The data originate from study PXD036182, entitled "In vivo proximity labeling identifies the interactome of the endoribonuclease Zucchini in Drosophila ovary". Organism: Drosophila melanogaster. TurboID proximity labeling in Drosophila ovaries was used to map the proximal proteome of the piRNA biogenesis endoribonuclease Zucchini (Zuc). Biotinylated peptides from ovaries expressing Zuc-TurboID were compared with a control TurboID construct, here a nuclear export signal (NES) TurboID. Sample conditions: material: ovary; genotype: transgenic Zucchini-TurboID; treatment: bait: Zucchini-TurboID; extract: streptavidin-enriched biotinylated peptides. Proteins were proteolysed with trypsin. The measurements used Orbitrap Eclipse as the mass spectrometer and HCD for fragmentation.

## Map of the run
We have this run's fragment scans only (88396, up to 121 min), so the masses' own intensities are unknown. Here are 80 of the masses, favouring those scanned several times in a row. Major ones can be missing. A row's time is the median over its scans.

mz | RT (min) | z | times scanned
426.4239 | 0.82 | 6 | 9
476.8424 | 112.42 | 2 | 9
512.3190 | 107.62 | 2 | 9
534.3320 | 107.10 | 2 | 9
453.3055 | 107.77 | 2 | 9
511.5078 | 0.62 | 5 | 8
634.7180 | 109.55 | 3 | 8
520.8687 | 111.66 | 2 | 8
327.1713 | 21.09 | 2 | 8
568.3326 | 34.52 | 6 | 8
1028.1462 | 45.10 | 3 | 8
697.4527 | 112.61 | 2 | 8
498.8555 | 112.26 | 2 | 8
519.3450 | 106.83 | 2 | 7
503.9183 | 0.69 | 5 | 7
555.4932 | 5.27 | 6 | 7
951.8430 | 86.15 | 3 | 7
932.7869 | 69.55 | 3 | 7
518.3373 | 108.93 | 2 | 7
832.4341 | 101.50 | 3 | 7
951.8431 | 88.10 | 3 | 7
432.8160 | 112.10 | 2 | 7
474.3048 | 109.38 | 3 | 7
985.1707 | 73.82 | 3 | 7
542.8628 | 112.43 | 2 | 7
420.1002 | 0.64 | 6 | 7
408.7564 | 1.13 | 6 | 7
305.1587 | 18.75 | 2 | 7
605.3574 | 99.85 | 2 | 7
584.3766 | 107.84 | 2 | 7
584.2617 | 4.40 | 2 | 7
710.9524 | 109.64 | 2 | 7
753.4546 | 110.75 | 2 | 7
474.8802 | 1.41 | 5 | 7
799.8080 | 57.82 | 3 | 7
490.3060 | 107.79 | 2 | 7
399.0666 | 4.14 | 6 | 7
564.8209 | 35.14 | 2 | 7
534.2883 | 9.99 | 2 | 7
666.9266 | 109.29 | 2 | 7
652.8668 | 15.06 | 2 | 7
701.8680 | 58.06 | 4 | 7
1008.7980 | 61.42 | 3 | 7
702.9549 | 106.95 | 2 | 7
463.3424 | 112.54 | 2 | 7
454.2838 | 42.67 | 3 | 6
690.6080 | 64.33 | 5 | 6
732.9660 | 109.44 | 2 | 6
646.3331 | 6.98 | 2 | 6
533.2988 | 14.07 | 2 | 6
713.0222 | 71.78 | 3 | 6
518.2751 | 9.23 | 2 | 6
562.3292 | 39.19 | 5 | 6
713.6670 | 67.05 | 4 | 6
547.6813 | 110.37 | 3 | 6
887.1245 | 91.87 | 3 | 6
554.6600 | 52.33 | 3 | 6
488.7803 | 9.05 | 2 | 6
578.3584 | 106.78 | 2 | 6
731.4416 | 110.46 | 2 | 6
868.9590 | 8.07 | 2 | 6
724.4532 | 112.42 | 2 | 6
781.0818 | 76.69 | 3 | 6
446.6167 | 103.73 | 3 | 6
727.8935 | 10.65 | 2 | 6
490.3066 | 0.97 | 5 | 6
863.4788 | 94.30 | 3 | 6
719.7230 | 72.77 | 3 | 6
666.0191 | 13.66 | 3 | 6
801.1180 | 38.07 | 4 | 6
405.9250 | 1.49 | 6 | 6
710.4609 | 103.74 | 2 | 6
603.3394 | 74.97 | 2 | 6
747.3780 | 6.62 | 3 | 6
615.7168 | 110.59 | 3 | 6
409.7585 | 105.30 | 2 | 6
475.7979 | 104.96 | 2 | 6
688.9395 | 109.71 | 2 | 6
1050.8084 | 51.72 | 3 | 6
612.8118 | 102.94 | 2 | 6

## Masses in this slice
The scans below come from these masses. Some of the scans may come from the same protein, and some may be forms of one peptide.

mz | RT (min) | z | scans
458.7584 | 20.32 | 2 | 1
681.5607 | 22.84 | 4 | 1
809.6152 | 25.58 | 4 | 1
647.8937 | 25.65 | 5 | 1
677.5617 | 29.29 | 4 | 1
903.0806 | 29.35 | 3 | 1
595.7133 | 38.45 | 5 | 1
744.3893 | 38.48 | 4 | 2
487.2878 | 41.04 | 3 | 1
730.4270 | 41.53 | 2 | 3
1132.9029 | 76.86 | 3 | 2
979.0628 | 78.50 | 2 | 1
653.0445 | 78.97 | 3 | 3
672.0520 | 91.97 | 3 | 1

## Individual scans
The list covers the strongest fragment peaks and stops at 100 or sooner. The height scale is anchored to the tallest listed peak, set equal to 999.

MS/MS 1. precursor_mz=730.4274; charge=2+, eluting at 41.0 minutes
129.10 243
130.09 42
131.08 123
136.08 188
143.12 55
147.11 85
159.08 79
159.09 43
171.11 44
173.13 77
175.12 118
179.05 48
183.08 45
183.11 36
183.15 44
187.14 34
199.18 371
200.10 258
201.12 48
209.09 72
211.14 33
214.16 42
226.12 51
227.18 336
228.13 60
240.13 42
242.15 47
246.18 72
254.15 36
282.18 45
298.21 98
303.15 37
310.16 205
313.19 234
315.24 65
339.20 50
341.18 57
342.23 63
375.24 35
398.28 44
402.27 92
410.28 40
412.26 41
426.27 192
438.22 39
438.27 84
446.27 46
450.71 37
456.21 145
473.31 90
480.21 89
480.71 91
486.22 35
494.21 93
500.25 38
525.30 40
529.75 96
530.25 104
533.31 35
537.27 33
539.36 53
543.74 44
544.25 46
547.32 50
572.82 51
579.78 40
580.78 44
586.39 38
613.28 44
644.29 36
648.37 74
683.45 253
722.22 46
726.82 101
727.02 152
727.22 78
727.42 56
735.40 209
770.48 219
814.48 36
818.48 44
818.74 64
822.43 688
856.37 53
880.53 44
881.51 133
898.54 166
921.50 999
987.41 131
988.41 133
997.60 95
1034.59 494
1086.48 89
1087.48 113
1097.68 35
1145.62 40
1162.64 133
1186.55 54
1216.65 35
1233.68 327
Putative peptide: LIAQIVSSTTASLR
Chance of being right: 99%
Interpreted peaks: 175.12: y1 | 375.24: y3 | 446.27: y4 | 547.32: y5 | 648.37: y6 | 735.40: y7 | 822.43: y8 | 921.50: y9 | 1034.59: y10 | 1162.64: y11 | 1233.68: y12 | 227.18: b2 | 298.21: b3 | 426.27: b4 | 539.36: b5 | 1145.62: y11-NH3 | 572.82: y11-H2O^2 | 1216.65: y12-NH3 | 199.18: a2 | 398.28: a4 | 131.08: internal AS-CO | 159.08: internal AS | 173.13: internal SL-CO | 183.11: internal SL-H2O | 200.10: internal AQ | 201.12: internal SL | 214.16: internal QI-CO | 242.15: internal QI | 313.19: internal IAQ | 412.26: internal AQIV

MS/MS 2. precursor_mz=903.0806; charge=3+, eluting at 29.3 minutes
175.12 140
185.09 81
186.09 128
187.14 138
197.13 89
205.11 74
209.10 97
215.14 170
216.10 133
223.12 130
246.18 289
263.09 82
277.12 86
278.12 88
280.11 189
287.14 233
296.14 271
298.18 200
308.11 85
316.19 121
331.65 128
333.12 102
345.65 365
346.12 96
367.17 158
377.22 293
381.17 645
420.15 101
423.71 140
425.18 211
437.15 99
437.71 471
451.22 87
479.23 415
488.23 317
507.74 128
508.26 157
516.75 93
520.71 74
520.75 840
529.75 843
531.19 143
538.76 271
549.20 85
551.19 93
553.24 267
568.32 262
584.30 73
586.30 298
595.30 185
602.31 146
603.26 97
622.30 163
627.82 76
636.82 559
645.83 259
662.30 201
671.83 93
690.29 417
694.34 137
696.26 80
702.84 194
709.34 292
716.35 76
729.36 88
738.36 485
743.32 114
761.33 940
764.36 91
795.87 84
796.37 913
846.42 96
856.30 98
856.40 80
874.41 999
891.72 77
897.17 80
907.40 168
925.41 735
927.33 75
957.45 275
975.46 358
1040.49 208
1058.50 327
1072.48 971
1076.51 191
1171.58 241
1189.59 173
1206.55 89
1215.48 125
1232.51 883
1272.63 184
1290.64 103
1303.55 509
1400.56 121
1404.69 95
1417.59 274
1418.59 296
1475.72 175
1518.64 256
Putative peptide: SAHEQHAITTLTNAC(cam)FESSNMMVK
Chance of being right: 99%
Interpreted peaks: 246.18: y2 | 377.22: y3 | 508.26: y4 | 622.30: y5 | 709.34: y6 | 796.37: y7 | 925.41: y8 | 1072.48: y9 | 1232.51: y10 | 1303.55: y11 | 1417.59: y12 | 1518.64: y13 | 1206.55: y21^2 | 296.14: b3 | 425.18: b4 | 553.24: b5 | 277.12: b5^2 | 690.29: b6 | 345.65: b6^2 | 761.33: b7 | 381.17: b7^2 | 874.41: b8 | 437.71: b8^2 | 975.46: b9 | 488.23: b9^2 | 1076.51: b10 | 538.76: b10^2 | 1189.59: b11 | 595.30: b11^2 | 1290.64: b12 | 645.83: b12^2 | 1404.69: b13 | 702.84: b13^2 | 1475.72: b14 | 738.36: b14^2 | 907.40: y8-H2O | 1215.48: y10-NH3 | 1400.56: y12-NH3 | 278.12: b3-H2O | 743.32: b7-H2O | 856.40: b8-H2O | 957.45: b9-H2O | 479.23: b9-H2O^2 | 1058.50: b10-H2O | 529.75: b10-H2O^2 | 1171.58: b11-H2O | 586.30: b11-H2O^2 | 1272.63: b12-H2O | 636.82: b12-H2O^2 | 694.34: b13-NH3^2 | 729.36: b14-H2O^2 | 662.30: a6 | 846.42: a8 | 186.09: internal NA | 187.14: internal IT-CO | 197.13: internal IT-H2O | 209.10: internal AH | 215.14: internal IT | 216.10: internal TN | 263.09: internal MM | 280.11: internal C(cam)F-CO | 287.14: internal TNA | 298.18: internal ITT-H2O | 308.11: internal C(cam)F | 316.19: internal ITT | 333.12: internal SNM | 346.12: internal NAC(cam) | 420.15: internal SSNM | 437.15: internal C(cam)FE | 1418.59: y12+i

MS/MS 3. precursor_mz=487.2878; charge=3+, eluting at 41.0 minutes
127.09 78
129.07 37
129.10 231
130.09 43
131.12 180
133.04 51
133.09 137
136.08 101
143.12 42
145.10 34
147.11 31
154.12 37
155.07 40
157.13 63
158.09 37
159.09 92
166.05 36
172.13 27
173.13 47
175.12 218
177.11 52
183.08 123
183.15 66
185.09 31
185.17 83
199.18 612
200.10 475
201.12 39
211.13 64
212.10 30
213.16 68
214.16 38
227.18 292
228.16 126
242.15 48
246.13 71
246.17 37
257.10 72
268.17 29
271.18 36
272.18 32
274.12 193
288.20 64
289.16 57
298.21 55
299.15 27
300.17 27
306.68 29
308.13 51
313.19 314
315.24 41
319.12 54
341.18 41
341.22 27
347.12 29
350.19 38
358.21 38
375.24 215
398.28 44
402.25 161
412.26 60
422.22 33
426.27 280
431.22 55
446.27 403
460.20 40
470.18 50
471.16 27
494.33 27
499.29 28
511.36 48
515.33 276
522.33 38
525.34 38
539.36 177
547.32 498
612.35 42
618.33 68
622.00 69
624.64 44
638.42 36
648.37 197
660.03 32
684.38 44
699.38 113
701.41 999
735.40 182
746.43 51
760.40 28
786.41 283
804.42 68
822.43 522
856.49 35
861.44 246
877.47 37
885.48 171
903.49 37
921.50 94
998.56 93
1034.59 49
The same neutral mass as scan 1, at another charge and at about the same time. The peaks in common include scan 1's y3, y4, y5, y6, y7, y8, y9 and y10.
Putative peptide: LIAQIVSSTTASLR
Chance of being right: 99%
Interpreted peaks: 175.12: y1 | 288.20: y2 | 375.24: y3 | 446.27: y4 | 547.32: y5 | 648.37: y6 | 735.40: y7 | 822.43: y8 | 921.50: y9 | 1034.59: y10 | 227.18: b2 | 298.21: b3 | 426.27: b4 | 539.36: b5 | 638.42: b6 | 158.09: y1-NH3 | 271.18: y2-NH3 | 358.21: y3-NH3 | 804.42: y8-H2O | 903.49: y9-H2O | 522.33: b5-NH3 | 199.18: a2 | 398.28: a4 | 511.36: a5 | 313.19: internal IAQ | 341.22: internal QIV | 412.26: internal AQIV

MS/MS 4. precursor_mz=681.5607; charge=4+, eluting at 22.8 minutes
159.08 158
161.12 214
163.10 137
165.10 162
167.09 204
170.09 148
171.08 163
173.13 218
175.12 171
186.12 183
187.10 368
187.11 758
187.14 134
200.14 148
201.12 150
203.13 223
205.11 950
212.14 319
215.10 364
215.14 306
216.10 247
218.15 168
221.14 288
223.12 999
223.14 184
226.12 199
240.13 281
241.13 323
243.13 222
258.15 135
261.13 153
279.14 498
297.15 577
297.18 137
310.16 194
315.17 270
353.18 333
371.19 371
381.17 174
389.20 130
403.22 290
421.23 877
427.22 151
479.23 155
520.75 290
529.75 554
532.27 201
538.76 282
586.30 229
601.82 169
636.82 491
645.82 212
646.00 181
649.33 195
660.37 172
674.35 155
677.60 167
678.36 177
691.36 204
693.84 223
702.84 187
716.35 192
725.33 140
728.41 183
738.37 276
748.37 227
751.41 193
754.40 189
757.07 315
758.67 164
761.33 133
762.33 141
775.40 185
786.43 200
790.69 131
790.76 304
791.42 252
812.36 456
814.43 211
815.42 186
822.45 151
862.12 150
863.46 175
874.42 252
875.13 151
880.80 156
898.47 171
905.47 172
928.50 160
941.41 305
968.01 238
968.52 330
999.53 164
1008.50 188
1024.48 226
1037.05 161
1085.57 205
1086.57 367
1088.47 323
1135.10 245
Putative peptide: SAHEQHAITTLTNAC(cam)FESSNMM(ox)VK
Chance of being right: 50%
Also possible: SAHEQHAITTLTNAC(cam)FESSNM(ox)MVK [40%]
Localization is not certain.
Interpreted peaks for the first candidate: 725.33: y6 | 812.36: y7 | 941.41: y8 | 1088.47: y9 | 159.08: b2 | 761.33: b7 | 381.17: b7^2 | 874.42: b8 | 538.76: b10^2 | 645.82: b12^2 | 702.84: b13^2 | 738.37: b14^2 | 748.37: y7-CH4SO | 1024.48: y9-CH4SO | 479.23: b9-H2O^2 | 529.75: b10-H2O^2 | 586.30: b11-H2O^2 | 636.82: b12-H2O^2 | 693.84: b13-H2O^2

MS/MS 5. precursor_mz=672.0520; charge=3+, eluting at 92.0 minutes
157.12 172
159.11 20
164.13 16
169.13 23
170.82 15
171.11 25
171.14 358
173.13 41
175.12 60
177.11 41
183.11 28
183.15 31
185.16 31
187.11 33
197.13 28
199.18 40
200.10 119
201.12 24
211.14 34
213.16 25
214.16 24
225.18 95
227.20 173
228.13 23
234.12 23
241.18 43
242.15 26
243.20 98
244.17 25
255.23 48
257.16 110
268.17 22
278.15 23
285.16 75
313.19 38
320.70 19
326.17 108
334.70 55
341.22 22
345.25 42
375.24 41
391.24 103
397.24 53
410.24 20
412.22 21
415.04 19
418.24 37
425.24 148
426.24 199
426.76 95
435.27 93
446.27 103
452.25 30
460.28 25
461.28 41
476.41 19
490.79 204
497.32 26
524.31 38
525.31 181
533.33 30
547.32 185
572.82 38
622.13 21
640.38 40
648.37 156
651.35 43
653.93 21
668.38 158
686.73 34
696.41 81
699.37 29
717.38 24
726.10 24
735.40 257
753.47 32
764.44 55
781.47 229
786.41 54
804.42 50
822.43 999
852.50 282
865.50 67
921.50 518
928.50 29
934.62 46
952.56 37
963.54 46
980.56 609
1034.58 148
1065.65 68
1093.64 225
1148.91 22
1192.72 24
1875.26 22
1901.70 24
Against scan 3, the neutral mass is about 554.29 Da heavier. Recurring here: that scan's y3, y4, y5, y6, y7, y8, y9 and y10. Moved by the same mass: scan 3's b2 to 781.47 (b6 here), b3 to 852.50 (b7 here), b4 to 980.56 (b8 here), b5 to 1093.64 (b9 here), b6 to 1192.72 (b10 here).
Putative peptide: (cam)-NLNRLIAQIVSSTTASLR
Chance of being right: 70%
Interpreted peaks: 175.12: y1 | 375.24: y3 | 446.27: y4 | 547.32: y5 | 648.37: y6 | 735.40: y7 | 822.43: y8 | 921.50: y9 | 1034.58: y10 | 865.50: y16^2 | 285.16: b2 | 278.15: b4^2 | 668.38: b5 | 334.70: b5^2 | 781.47: b6 | 391.24: b6^2 | 852.50: b7 | 426.76: b7^2 | 980.56: b8 | 490.79: b8^2 | 1093.64: b9 | 1192.72: b10 | 640.38: b11^2 | 717.38: y7-H2O | 804.42: y8-H2O | 452.25: y9-H2O^2 | 572.82: y11-H2O^2 | 651.35: b5-NH3 | 764.44: b6-NH3 | 418.24: b7-NH3^2 | 963.54: b8-NH3 | 257.16: a2 | 753.47: a6 | 1065.65: a9 | 159.11: internal VS-CO | 173.13: internal SL-CO | 183.11: internal SL-H2O | 185.16: internal IV-CO | 187.11: internal VS | 200.10: internal AQ | 201.12: internal SL | 213.16: internal IV | 214.16: internal QI-CO | 228.13: internal LN | 242.15: internal QI | 313.19: internal IAQ | 341.22: internal QIV

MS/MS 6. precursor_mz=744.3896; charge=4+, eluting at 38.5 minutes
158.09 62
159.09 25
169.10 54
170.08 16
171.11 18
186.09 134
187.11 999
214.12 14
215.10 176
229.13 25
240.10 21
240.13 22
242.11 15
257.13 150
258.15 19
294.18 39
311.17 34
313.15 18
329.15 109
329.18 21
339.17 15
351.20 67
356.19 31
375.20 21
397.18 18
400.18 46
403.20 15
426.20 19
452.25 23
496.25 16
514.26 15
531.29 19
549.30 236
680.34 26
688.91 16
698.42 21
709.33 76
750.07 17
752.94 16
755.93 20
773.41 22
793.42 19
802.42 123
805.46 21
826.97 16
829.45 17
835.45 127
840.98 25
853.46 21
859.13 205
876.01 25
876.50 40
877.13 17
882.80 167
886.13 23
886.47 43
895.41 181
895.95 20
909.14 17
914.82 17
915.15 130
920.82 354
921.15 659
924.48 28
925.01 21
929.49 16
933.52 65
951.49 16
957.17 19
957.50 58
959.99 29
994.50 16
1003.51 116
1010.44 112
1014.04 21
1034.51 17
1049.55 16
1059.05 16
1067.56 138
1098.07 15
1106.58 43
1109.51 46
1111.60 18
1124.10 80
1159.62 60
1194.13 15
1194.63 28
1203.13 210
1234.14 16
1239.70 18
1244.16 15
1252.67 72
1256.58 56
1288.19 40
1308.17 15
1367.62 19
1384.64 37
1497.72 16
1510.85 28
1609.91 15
Putative peptide: DVNAAVSAIKSKRHIQFVDWC(cam)PTGFK
Chance of being right: 99%
Interpreted peaks: 294.18: y2 | 351.20: y3 | 452.25: y4 | 549.30: y5 | 709.33: y6 | 895.41: y7 | 1010.44: y8 | 1109.51: y9 | 1256.58: y10 | 1384.64: y11 | 1497.72: y12 | 895.95: y14^2 | 959.99: y15^2 | 1003.51: y16^2 | 1067.56: y17^2 | 1124.10: y18^2 | 1159.62: y19^2 | 773.41: y19^3 | 1203.13: y20^2 | 802.42: y20^3 | 1252.67: y21^2 | 835.45: y21^3 | 1288.19: y22^2 | 859.13: y22^3 | 882.80: y23^3 | 920.82: y24^3 | 215.10: b2 | 329.15: b3 | 400.18: b4 | 933.52: b17^2 | 531.29: y5-H2O | 1367.62: y11-NH3 | 951.49: y15-NH3^2 | 994.50: y16-H2O^2 | 1059.05: y17-NH3^2 | 1194.13: y20-H2O^2 | 1194.63: y20-NH3^2 | 1244.16: y21-NH3^2 | 925.01: b17-NH3^2 | 187.11: a2 | 158.09: internal NA-CO | 171.11: internal AV | 186.09: internal NA | 214.12: internal VN | 240.13: internal AVS-H2O | 257.13: internal NAA | 258.15: internal AVS | 329.18: internal AAVS | 356.19: internal VNAA | 375.20: internal QFV | 403.20: internal PTGF | 159.09: immonium W | 921.15: y24^3+i

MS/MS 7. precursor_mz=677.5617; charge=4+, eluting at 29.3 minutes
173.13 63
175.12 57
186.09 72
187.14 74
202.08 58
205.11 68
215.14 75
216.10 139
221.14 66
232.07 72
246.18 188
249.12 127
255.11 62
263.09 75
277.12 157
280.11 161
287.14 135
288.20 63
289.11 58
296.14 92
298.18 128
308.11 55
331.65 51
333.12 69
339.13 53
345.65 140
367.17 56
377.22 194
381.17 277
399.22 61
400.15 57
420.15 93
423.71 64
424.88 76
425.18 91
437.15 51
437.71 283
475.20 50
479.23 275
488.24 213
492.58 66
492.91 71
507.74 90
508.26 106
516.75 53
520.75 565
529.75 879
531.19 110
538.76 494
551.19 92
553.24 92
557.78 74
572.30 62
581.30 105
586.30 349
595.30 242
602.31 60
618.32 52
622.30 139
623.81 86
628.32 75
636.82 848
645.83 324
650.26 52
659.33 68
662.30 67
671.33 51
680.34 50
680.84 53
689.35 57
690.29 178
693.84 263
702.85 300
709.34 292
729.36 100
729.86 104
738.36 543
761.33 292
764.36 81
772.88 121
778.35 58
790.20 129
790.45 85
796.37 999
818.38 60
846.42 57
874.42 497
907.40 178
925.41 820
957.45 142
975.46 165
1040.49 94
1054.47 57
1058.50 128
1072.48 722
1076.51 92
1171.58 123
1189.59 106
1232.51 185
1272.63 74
The same neutral mass as scan 2, in a different charge state and at about the same time. The peaks in common include scan 2's y3, y4, y5, y6, y7, y8, y9 and y10.
Putative peptide: SAHEQHAITTLTNAC(cam)FESSNMMVK
Chance of being right: 99%
Interpreted peaks: 246.18: y2 | 377.22: y3 | 508.26: y4 | 622.30: y5 | 709.34: y6 | 796.37: y7 | 925.41: y8 | 1072.48: y9 | 1232.51: y10 | 296.14: b3 | 425.18: b4 | 553.24: b5 | 277.12: b5^2 | 690.29: b6 | 345.65: b6^2 | 761.33: b7 | 381.17: b7^2 | 874.42: b8 | 437.71: b8^2 | 975.46: b9 | 488.24: b9^2 | 1076.51: b10 | 538.76: b10^2 | 1189.59: b11 | 595.30: b11^2 | 645.83: b12^2 | 702.85: b13^2 | 738.36: b14^2 | 492.58: b14^3 | 818.38: b15^2 | 778.35: y7-H2O | 907.40: y8-H2O | 1054.47: y9-H2O | 957.45: b9-H2O | 479.23: b9-H2O^2 | 1058.50: b10-H2O | 529.75: b10-H2O^2 | 1171.58: b11-H2O | 586.30: b11-H2O^2 | 1272.63: b12-H2O | 636.82: b12-H2O^2 | 693.84: b13-H2O^2 | 729.36: b14-H2O^2 | 729.86: b14-NH3^2 | 662.30: a6 | 846.42: a8 | 186.09: internal NA | 187.14: internal IT-CO | 202.08: internal SN | 215.14: internal IT | 216.10: internal TN | 232.07: internal AC(cam) | 263.09: internal MM | 280.11: internal C(cam)F-CO | 287.14: internal TNA | 289.11: internal SSN | 308.11: internal C(cam)F | 333.12: internal SNM | 420.15: internal SSNM | 437.15: internal C(cam)FE | 492.91: b14^3+i

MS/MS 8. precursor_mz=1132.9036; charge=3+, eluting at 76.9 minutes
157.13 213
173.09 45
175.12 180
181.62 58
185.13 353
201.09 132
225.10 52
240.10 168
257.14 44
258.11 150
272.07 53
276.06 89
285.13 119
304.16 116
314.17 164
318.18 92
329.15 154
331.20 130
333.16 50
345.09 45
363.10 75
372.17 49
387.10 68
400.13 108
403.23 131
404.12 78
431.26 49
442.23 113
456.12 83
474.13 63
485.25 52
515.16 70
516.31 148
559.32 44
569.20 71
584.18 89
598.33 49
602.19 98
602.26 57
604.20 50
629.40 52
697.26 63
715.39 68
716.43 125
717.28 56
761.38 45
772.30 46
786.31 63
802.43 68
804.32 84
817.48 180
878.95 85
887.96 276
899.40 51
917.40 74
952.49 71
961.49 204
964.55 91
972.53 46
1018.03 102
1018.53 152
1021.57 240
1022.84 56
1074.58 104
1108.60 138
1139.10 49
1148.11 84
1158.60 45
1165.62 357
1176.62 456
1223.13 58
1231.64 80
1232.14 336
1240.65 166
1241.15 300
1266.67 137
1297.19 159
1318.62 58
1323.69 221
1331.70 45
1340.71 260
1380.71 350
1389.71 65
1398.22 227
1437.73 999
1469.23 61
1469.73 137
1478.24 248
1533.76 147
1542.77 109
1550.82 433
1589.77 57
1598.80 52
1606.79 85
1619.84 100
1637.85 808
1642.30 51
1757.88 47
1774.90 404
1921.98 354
Putative peptide: IAEQC(cam)DSLQGFLIFHSLGGGTGSGFTSLLVER
Chance of being right: 99%
Interpreted peaks: 175.12: y1 | 304.16: y2 | 403.23: y3 | 516.31: y4 | 629.40: y5 | 716.43: y6 | 817.48: y7 | 964.55: y8 | 1021.57: y9 | 1108.60: y10 | 1165.62: y11 | 1266.67: y12 | 1323.69: y13 | 1380.71: y14 | 1437.73: y15 | 1550.82: y16 | 1637.85: y17 | 1774.90: y18 | 887.96: y18^2 | 1921.98: y19 | 961.49: y19^2 | 1018.03: y20^2 | 1074.58: y21^2 | 1148.11: y22^2 | 1176.62: y23^2 | 1240.65: y24^2 | 1297.19: y25^2 | 1340.71: y26^2 | 1398.22: y27^2 | 1478.24: y28^2 | 1606.79: y30^2 | 1642.30: y31^2 | 185.13: b2 | 314.17: b3 | 442.23: b4 | 602.26: b5 | 717.28: b6 | 804.32: b7 | 917.40: b8 | 1619.84: y17-H2O | 1757.88: y18-NH3 | 878.95: y18-H2O^2 | 952.49: y19-H2O^2 | 1139.10: y22-H2O^2 | 1231.64: y24-H2O^2 | 1232.14: y24-NH3^2 | 1331.70: y26-H2O^2 | 1389.71: y27-NH3^2 | 1469.23: y28-H2O^2 | 1469.73: y28-NH3^2 | 786.31: b7-H2O | 899.40: b8-H2O | 157.13: a2 | 173.09: internal AE-CO | 201.09: internal AE | 225.10: internal HS | 240.10: internal EQ-H2O | 257.14: internal FH-CO | 258.11: internal EQ | 276.06: internal C(cam)D | 285.13: internal FH | 318.18: internal GFL | 329.15: internal AEQ | 333.16: internal QGF | 345.09: internal C(cam)DS-H2O | 363.10: internal C(cam)DS | 372.17: internal FHS | 404.12: internal QC(cam)D | 431.26: internal GFLI | 485.25: internal IFHS | 1018.53: y20^2+i | 1241.15: y24^2+i

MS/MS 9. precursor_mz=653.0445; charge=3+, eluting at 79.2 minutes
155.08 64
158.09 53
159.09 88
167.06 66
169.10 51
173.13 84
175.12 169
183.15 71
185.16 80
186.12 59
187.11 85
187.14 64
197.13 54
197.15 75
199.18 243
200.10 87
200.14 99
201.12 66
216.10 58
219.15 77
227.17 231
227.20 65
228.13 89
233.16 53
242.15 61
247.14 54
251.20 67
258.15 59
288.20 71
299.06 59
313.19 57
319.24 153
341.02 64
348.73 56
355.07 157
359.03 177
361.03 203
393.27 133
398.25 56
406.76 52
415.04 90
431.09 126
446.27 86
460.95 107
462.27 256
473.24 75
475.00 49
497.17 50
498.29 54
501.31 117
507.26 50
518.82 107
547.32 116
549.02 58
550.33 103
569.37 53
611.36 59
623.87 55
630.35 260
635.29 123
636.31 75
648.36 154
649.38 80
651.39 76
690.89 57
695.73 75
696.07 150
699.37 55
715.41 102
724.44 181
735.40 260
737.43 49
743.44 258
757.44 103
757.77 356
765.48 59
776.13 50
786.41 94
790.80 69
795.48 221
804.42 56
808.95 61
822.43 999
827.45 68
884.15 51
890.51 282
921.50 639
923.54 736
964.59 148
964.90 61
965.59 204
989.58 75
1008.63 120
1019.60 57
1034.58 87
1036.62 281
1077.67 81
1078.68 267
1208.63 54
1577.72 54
Compared with scan 3, this peptide measures about 497.27 Da heavier. Shared peaks include scan 3's y2, y4, y5, y6, y7, y8, y9 and y10. Shifted by that mass: scan 3's b2 to 724.44 (b6 here), b3 to 795.48 (b7 here), b4 to 923.54 (b8 here), b5 to 1036.62 (b9 here).
Putative peptide: NLNRLIAQIVSSTTASLR
Chance of being right: 99%
Interpreted peaks: 175.12: y1 | 288.20: y2 | 446.27: y4 | 547.32: y5 | 648.36: y6 | 735.40: y7 | 822.43: y8 | 921.50: y9 | 1034.58: y10 | 228.13: b2 | 611.36: b5 | 724.44: b6 | 795.48: b7 | 398.25: b7^2 | 923.54: b8 | 462.27: b8^2 | 1036.62: b9 | 518.82: b9^2 | 158.09: y1-NH3 | 630.35: y6-H2O | 804.42: y8-H2O | 1019.60: b9-NH3 | 200.14: a2 | 1008.63: a9 | 169.10: internal VS-H2O | 173.13: internal SL-CO | 187.11: internal VS | 199.18: internal LI-CO | 200.10: internal AQ | 201.12: internal SL | 227.17: internal LI | 242.15: internal QI | 313.19: internal IAQ

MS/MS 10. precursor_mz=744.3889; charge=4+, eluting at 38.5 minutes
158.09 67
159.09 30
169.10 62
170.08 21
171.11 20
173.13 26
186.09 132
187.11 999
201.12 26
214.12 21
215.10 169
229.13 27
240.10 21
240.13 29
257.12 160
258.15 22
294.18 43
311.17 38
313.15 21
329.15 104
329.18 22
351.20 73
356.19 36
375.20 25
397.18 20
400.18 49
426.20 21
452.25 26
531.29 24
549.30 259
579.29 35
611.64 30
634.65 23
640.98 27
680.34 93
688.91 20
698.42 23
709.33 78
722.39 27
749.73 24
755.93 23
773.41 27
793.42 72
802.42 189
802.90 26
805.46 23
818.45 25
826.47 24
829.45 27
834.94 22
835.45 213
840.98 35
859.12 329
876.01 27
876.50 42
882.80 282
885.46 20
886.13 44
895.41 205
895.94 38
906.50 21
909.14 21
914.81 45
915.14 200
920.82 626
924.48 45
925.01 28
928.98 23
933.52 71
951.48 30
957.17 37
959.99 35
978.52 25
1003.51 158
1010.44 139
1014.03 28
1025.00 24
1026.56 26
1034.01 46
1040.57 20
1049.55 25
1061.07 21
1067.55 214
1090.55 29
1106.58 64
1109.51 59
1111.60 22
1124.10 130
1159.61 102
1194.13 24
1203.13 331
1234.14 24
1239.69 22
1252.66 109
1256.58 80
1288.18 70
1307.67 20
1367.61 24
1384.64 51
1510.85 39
The same precursor as scan 6 and at about the same time. The peaks in common include scan 6's y20^2, y20^3, y21^2, y21^3, y22^2, y22^3, y23^3 and y24^3.
Putative peptide: DVNAAVSAIKSKRHIQFVDWC(cam)PTGFK
Chance of being right: 99%
Interpreted peaks: 294.18: y2 | 351.20: y3 | 452.25: y4 | 549.30: y5 | 709.33: y6 | 895.41: y7 | 1010.44: y8 | 1109.51: y9 | 1256.58: y10 | 1384.64: y11 | 895.94: y14^2 | 959.99: y15^2 | 1003.51: y16^2 | 1067.55: y17^2 | 1124.10: y18^2 | 749.73: y18^3 | 1159.61: y19^2 | 773.41: y19^3 | 1203.13: y20^2 | 802.42: y20^3 | 1252.66: y21^2 | 835.45: y21^3 | 1288.18: y22^2 | 859.12: y22^3 | 882.80: y23^3 | 920.82: y24^3 | 215.10: b2 | 329.15: b3 | 400.18: b4 | 933.52: b17^2 | 1040.57: b19^2 | 531.29: y5-H2O | 1367.61: y11-NH3 | 951.48: y15-NH3^2 | 1194.13: y20-H2O^2 | 925.01: b17-NH3^2 | 187.11: a2 | 158.09: internal NA-CO | 171.11: internal AV | 186.09: internal NA | 214.12: internal VN | 240.13: internal AVS-H2O | 257.12: internal NAA | 258.15: internal AVS | 329.18: internal AAVS | 356.19: internal VNAA | 375.20: internal QFV | 159.09: immonium W

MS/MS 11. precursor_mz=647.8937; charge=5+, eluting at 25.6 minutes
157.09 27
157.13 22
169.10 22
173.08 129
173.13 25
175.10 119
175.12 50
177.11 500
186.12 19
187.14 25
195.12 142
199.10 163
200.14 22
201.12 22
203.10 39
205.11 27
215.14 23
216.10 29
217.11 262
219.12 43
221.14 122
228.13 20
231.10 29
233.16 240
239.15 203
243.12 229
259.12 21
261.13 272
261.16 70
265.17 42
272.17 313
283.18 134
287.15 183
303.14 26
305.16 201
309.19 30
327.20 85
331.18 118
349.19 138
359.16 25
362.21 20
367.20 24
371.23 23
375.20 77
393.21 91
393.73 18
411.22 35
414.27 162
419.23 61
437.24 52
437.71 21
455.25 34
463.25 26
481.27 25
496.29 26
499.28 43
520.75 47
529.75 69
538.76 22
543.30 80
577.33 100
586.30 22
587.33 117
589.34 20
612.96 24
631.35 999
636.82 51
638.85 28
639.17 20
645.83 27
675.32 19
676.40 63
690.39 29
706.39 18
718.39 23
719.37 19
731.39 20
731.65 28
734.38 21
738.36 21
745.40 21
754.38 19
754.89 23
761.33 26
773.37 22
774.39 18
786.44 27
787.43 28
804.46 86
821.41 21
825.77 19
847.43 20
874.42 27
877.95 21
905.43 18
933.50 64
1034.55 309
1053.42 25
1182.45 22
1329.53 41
Compared with scan 2, the neutral mass is about 528.21 Da heavier. Shared peaks include that scan's b7, b8, b8^2, b10^2, b12^2 and b14^2. Moved by the same mass: that scan's y2 to 774.39 (y6 here), y3 to 905.43 (y7 here).
Putative peptide: SAHEQHAITTLTNAC(cam)FESSNMMVKC(cam)DPR
Chance of being right: 90%
Interpreted peaks: 175.12: y1 | 272.17: y2 | 675.32: y5 | 774.39: y6 | 905.43: y7 | 761.33: b7 | 874.42: b8 | 437.71: b8^2 | 538.76: b10^2 | 645.83: b12^2 | 738.36: b14^2 | 529.75: b10-H2O^2 | 586.30: b11-H2O^2 | 636.82: b12-H2O^2

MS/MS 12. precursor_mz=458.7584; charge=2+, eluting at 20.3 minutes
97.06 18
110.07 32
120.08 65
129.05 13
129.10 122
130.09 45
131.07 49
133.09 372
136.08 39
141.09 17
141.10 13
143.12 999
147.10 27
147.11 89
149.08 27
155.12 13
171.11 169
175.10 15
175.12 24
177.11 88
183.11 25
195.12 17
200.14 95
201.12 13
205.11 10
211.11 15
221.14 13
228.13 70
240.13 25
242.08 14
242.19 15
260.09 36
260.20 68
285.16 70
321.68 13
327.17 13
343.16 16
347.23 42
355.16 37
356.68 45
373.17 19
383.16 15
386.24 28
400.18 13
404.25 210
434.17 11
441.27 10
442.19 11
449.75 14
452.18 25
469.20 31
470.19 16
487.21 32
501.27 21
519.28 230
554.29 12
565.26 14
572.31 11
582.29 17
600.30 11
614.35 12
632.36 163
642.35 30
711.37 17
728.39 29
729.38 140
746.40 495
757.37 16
Putative peptide: GINLDGSLK
Chance of being right: 99%
Interpreted peaks: 147.11: y1 | 260.20: y2 | 347.23: y3 | 404.25: y4 | 519.28: y5 | 632.36: y6 | 746.40: y7 | 171.11: b2 | 285.16: b3 | 129.10: y1-H2O | 130.09: y1-NH3 | 242.19: y2-H2O | 386.24: y4-H2O | 501.27: y5-H2O | 614.35: y6-H2O | 728.39: y7-H2O | 729.38: y7-NH3 | 143.12: a2 | 449.75: parent-H2O^2 | 183.11: internal SL-H2O | 200.14: internal IN-CO | 201.12: internal SL | 228.13: internal IN | 242.08: internal DGS-H2O | 260.09: internal DGS | 343.16: internal NLD | 373.17: internal LDGS | 400.18: internal NLDG

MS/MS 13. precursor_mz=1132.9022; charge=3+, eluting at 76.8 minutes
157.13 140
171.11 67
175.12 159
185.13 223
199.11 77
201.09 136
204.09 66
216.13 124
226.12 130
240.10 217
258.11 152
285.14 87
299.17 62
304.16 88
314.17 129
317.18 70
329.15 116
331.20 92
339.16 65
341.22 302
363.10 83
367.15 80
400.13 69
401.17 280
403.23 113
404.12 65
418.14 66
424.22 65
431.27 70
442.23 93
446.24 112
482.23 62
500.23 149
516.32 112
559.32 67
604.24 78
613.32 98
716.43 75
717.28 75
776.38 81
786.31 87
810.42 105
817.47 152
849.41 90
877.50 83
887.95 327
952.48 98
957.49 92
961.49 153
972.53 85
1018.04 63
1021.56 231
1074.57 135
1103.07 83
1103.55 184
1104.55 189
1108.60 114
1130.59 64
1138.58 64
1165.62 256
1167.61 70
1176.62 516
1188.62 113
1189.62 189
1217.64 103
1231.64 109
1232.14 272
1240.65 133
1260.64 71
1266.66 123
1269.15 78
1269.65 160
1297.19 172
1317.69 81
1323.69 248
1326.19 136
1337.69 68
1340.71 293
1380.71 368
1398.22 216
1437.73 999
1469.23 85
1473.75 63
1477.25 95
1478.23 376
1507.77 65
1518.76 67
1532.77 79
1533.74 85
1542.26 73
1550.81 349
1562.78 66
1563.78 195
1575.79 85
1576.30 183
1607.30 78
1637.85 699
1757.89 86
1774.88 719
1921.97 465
Same precursor as scan 8 and at about the same time. Recurring here: scan 8's y20^2, y21^2, y23^2, y24^2, y25^2, y26^2, y27^2 and y28^2.
Putative peptide: IAEQC(cam)DSLQGFLIFHSLGGGTGSGFTSLLVER
Chance of being right: 99%
Interpreted peaks: 175.12: y1 | 304.16: y2 | 403.23: y3 | 516.32: y4 | 716.43: y6 | 817.47: y7 | 1021.56: y9 | 1108.60: y10 | 1165.62: y11 | 1266.66: y12 | 1323.69: y13 | 1380.71: y14 | 1437.73: y15 | 1550.81: y16 | 1637.85: y17 | 887.95: y18^2 | 1921.97: y19 | 961.49: y19^2 | 1018.04: y20^2 | 1074.57: y21^2 | 1176.62: y23^2 | 1240.65: y24^2 | 1297.19: y25^2 | 1340.71: y26^2 | 1398.22: y27^2 | 1478.23: y28^2 | 1542.26: y29^2 | 185.13: b2 | 314.17: b3 | 442.23: b4 | 717.28: b6 | 810.42: y17-H2O^2 | 1757.89: y18-NH3 | 952.48: y19-H2O^2 | 1167.61: y23-H2O^2 | 1231.64: y24-H2O^2 | 1232.14: y24-NH3^2 | 1469.23: y28-H2O^2 | 1533.74: y29-NH3^2 | 424.22: b4-H2O | 786.31: b7-H2O | 157.13: a2 | 171.11: internal LG | 201.09: internal AE | 240.10: internal EQ-H2O | 258.11: internal EQ | 285.14: internal FH | 299.17: internal LQG | 329.15: internal AEQ | 363.10: internal C(cam)DS | 400.13: internal EQC(cam)-H2O | 404.12: internal QC(cam)D | 418.14: internal EQC(cam) | 431.27: internal GFLI
Probably co-isolated: ATAPTSDVLYVALTSKPDGTSTLFFSYLSSPR, charge 3, m/z 1131.58; its peaks: 446.24: y4 | 559.32: y5 | 1103.55: y9 | 1317.69: y11 | 1562.78: y14

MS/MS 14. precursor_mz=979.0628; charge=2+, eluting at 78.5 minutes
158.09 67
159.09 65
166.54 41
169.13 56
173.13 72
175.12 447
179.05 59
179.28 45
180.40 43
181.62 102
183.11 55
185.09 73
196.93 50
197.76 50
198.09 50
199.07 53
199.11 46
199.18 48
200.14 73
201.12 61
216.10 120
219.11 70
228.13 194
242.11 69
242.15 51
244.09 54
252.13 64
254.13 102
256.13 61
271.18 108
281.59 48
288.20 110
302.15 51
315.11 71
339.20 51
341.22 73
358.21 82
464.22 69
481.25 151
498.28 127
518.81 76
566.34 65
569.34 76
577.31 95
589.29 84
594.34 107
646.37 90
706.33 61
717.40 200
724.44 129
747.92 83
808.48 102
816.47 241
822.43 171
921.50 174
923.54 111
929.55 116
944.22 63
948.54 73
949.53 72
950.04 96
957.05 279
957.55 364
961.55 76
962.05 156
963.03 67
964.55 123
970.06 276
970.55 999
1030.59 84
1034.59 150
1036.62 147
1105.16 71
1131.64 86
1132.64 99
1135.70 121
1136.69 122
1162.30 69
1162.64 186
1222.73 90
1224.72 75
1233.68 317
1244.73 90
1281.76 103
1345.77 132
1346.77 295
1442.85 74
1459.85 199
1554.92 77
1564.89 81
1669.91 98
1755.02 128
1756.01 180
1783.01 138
The same neutral mass as scan 9, in a different charge state. The peaks in common include that scan's b8, b9, b9^2, y1, y2, y8, y9 and y10.
Putative peptide: NLNRLIAQIVSSTTASLR
Chance of being right: 99%
Interpreted peaks: 175.12: y1 | 288.20: y2 | 822.43: y8 | 921.50: y9 | 1034.59: y10 | 1162.64: y11 | 1233.68: y12 | 1346.77: y13 | 1459.85: y14 | 808.48: y15^2 | 228.13: b2 | 498.28: b4 | 724.44: b6 | 923.54: b8 | 1036.62: b9 | 518.81: b9^2 | 1135.70: b10 | 1222.73: b11 | 1669.91: b16 | 1783.01: b17 | 158.09: y1-NH3 | 271.18: y2-NH3 | 358.21: y3-NH3 | 481.25: b4-NH3 | 594.34: b5-NH3 | 747.92: b14-NH3^2 | 1564.89: b15-H2O | 200.14: a2 | 1755.02: a17 | 970.06: parent-H2O^2 | 970.55: parent-NH3^2 | 173.13: internal SL-CO | 183.11: internal SL-H2O | 201.12: internal SL | 242.15: internal QI | 341.22: internal QIV | 1136.69: b10+i | 1756.01: a17+i
Probably co-isolated: FAYNTGPLM(ox)GMATAFTLTTLVATNARGK, charge 3, m/z 978.83; its peaks: 219.11: b2 | 646.37: y6 | 717.40: y7 | 816.47: y8 | 929.55: y9 | 1131.64: y11 | 1244.73: y12 | 1345.77: y13

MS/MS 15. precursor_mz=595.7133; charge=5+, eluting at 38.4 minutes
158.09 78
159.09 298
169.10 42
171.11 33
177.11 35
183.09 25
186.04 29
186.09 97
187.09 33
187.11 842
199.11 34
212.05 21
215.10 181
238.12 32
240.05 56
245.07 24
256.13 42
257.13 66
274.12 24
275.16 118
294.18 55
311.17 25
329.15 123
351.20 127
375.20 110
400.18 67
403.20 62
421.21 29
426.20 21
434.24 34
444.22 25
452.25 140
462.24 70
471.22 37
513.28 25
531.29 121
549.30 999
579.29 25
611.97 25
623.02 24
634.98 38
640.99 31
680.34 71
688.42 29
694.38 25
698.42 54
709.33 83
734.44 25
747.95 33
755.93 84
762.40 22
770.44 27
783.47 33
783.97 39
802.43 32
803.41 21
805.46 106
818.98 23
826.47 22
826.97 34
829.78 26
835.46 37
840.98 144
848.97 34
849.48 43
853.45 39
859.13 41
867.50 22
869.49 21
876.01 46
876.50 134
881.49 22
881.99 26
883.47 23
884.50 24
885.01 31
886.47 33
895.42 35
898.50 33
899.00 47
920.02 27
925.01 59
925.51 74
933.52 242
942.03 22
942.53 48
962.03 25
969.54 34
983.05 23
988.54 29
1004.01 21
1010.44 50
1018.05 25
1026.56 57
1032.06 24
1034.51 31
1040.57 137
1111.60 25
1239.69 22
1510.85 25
Same neutral mass as scan 6, at another charge and at about the same time. The peaks in common include that scan's y4, y5, y6, y7, y8, y20^3, y21^3 and y22^3.
Putative peptide: DVNAAVSAIKSKRHIQFVDWC(cam)PTGFK
Chance of being right: 99%
Interpreted peaks: 294.18: y2 | 351.20: y3 | 452.25: y4 | 549.30: y5 | 275.16: y5^2 | 709.33: y6 | 895.42: y7 | 1010.44: y8 | 802.43: y20^3 | 835.46: y21^3 | 859.13: y22^3 | 215.10: b2 | 329.15: b3 | 400.18: b4 | 471.22: b5 | 969.54: b10 | 933.52: b17^2 | 983.05: b18^2 | 1040.57: b19^2 | 434.24: y4-H2O | 531.29: y5-H2O | 925.01: b17-NH3^2 | 1032.06: b19-NH3^2 | 187.11: a2 | 158.09: internal NA-CO | 171.11: internal AV | 186.09: internal NA | 199.11: internal PT | 238.12: internal PTG-H2O | 256.13: internal PTG | 257.13: internal NAA | 375.20: internal QFV | 403.20: internal PTGF | 159.09: immonium W | 925.51: b17-NH3^2+i

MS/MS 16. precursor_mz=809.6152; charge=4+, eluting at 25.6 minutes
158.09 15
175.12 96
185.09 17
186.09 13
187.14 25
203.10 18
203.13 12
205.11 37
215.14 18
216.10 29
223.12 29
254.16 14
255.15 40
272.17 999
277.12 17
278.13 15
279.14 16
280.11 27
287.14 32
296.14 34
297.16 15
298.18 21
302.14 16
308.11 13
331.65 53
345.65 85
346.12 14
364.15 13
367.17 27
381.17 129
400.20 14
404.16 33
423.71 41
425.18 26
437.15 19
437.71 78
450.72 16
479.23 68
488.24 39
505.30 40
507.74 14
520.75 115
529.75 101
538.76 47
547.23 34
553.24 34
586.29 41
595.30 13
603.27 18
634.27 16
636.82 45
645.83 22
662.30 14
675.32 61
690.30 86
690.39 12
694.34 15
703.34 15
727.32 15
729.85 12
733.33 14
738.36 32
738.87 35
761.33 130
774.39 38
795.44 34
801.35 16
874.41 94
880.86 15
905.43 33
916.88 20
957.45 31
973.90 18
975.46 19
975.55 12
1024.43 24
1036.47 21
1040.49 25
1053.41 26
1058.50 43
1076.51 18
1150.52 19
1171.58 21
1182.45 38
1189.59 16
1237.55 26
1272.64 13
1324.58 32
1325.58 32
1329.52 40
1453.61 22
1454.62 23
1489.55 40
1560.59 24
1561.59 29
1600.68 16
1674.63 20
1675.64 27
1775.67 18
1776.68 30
Same neutral mass as scan 11, in a different charge state and at about the same time. The peaks in common include scan 11's b10^2, b12^2, b14^2, y1, y2, y5, y6 and y7.
Putative peptide: SAHEQHAITTLTNAC(cam)FESSNMMVKC(cam)DPR
Chance of being right: 99%
Interpreted peaks: 175.12: y1 | 272.17: y2 | 547.23: y4 | 675.32: y5 | 774.39: y6 | 905.43: y7 | 1036.47: y8 | 1150.52: y9 | 1237.55: y10 | 1324.58: y11 | 1453.61: y12 | 727.32: y12^2 | 1600.68: y13 | 880.86: y14^2 | 296.14: b3 | 425.18: b4 | 553.24: b5 | 277.12: b5^2 | 690.30: b6 | 345.65: b6^2 | 761.33: b7 | 381.17: b7^2 | 874.41: b8 | 437.71: b8^2 | 975.46: b9 | 488.24: b9^2 | 1076.51: b10 | 538.76: b10^2 | 1189.59: b11 | 595.30: b11^2 | 645.83: b12^2 | 738.36: b14^2 | 158.09: y1-NH3 | 254.16: y2-H2O | 255.15: y2-NH3 | 278.13: b3-H2O | 957.45: b9-H2O | 479.23: b9-H2O^2 | 1058.50: b10-H2O | 529.75: b10-H2O^2 | 1171.58: b11-H2O | 586.29: b11-H2O^2 | 1272.64: b12-H2O | 636.82: b12-H2O^2 | 694.34: b13-NH3^2 | 729.85: b14-NH3^2 | 662.30: a6 | 733.33: a7 | 185.09: internal TT-H2O | 186.09: internal NA | 187.14: internal IT-CO | 203.10: internal TT | 215.14: internal IT | 216.10: internal TN | 280.11: internal C(cam)F-CO | 287.14: internal TNA | 308.11: internal C(cam)F | 346.12: internal NAC(cam) | 364.15: internal FES | 404.16: internal KC(cam)D | 437.15: internal C(cam)FE | 738.87: b14^2+i | 1325.58: y11+i | 1454.62: y12+i

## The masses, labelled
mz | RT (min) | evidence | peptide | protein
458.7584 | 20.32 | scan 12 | GINLDGSLK | alphaTub67C
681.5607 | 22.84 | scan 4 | SAHEQHAITTLTNAC(cam)FESSNMM(ox)VK (site uncertain) | alphaTub67C
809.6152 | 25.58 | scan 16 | SAHEQHAITTLTNAC(cam)FESSNMMVKC(cam)DPR | alphaTub67C
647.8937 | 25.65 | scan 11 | SAHEQHAITTLTNAC(cam)FESSNMMVKC(cam)DPR | alphaTub67C
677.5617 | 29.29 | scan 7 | SAHEQHAITTLTNAC(cam)FESSNMMVK | alphaTub67C
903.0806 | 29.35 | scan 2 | SAHEQHAITTLTNAC(cam)FESSNMMVK | alphaTub67C
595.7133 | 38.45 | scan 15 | DVNAAVSAIKSKRHIQFVDWC(cam)PTGFK | alphaTub67C
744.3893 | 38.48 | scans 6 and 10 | DVNAAVSAIKSKRHIQFVDWC(cam)PTGFK | alphaTub67C
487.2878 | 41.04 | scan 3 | LIAQIVSSTTASLR | alphaTub67C
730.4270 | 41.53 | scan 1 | LIAQIVSSTTASLR | alphaTub67C
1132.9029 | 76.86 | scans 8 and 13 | IAEQC(cam)DSLQGFLIFHSLGGGTGSGFTSLLVER | alphaTub67C
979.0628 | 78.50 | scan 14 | NLNRLIAQIVSSTTASLR | alphaTub67C
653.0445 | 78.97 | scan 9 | NLNRLIAQIVSSTTASLR | alphaTub67C
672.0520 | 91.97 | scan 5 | (cam)-NLNRLIAQIVSSTTASLR (uncertain) | alphaTub67C, if the peptide is right

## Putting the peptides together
- Scans 1, 2, 3, 4, 6, 7, 8, 9, 10, 11, 12, 13, 14, 15 and 16: 7 peptides of Tubulin alpha-4 chain (alphaTub67C, P06606). These scans cover residues 29-37, 136-167, 237-254, 292-319 and 338-363 of its 462 residues. Scan 5 may belong here too.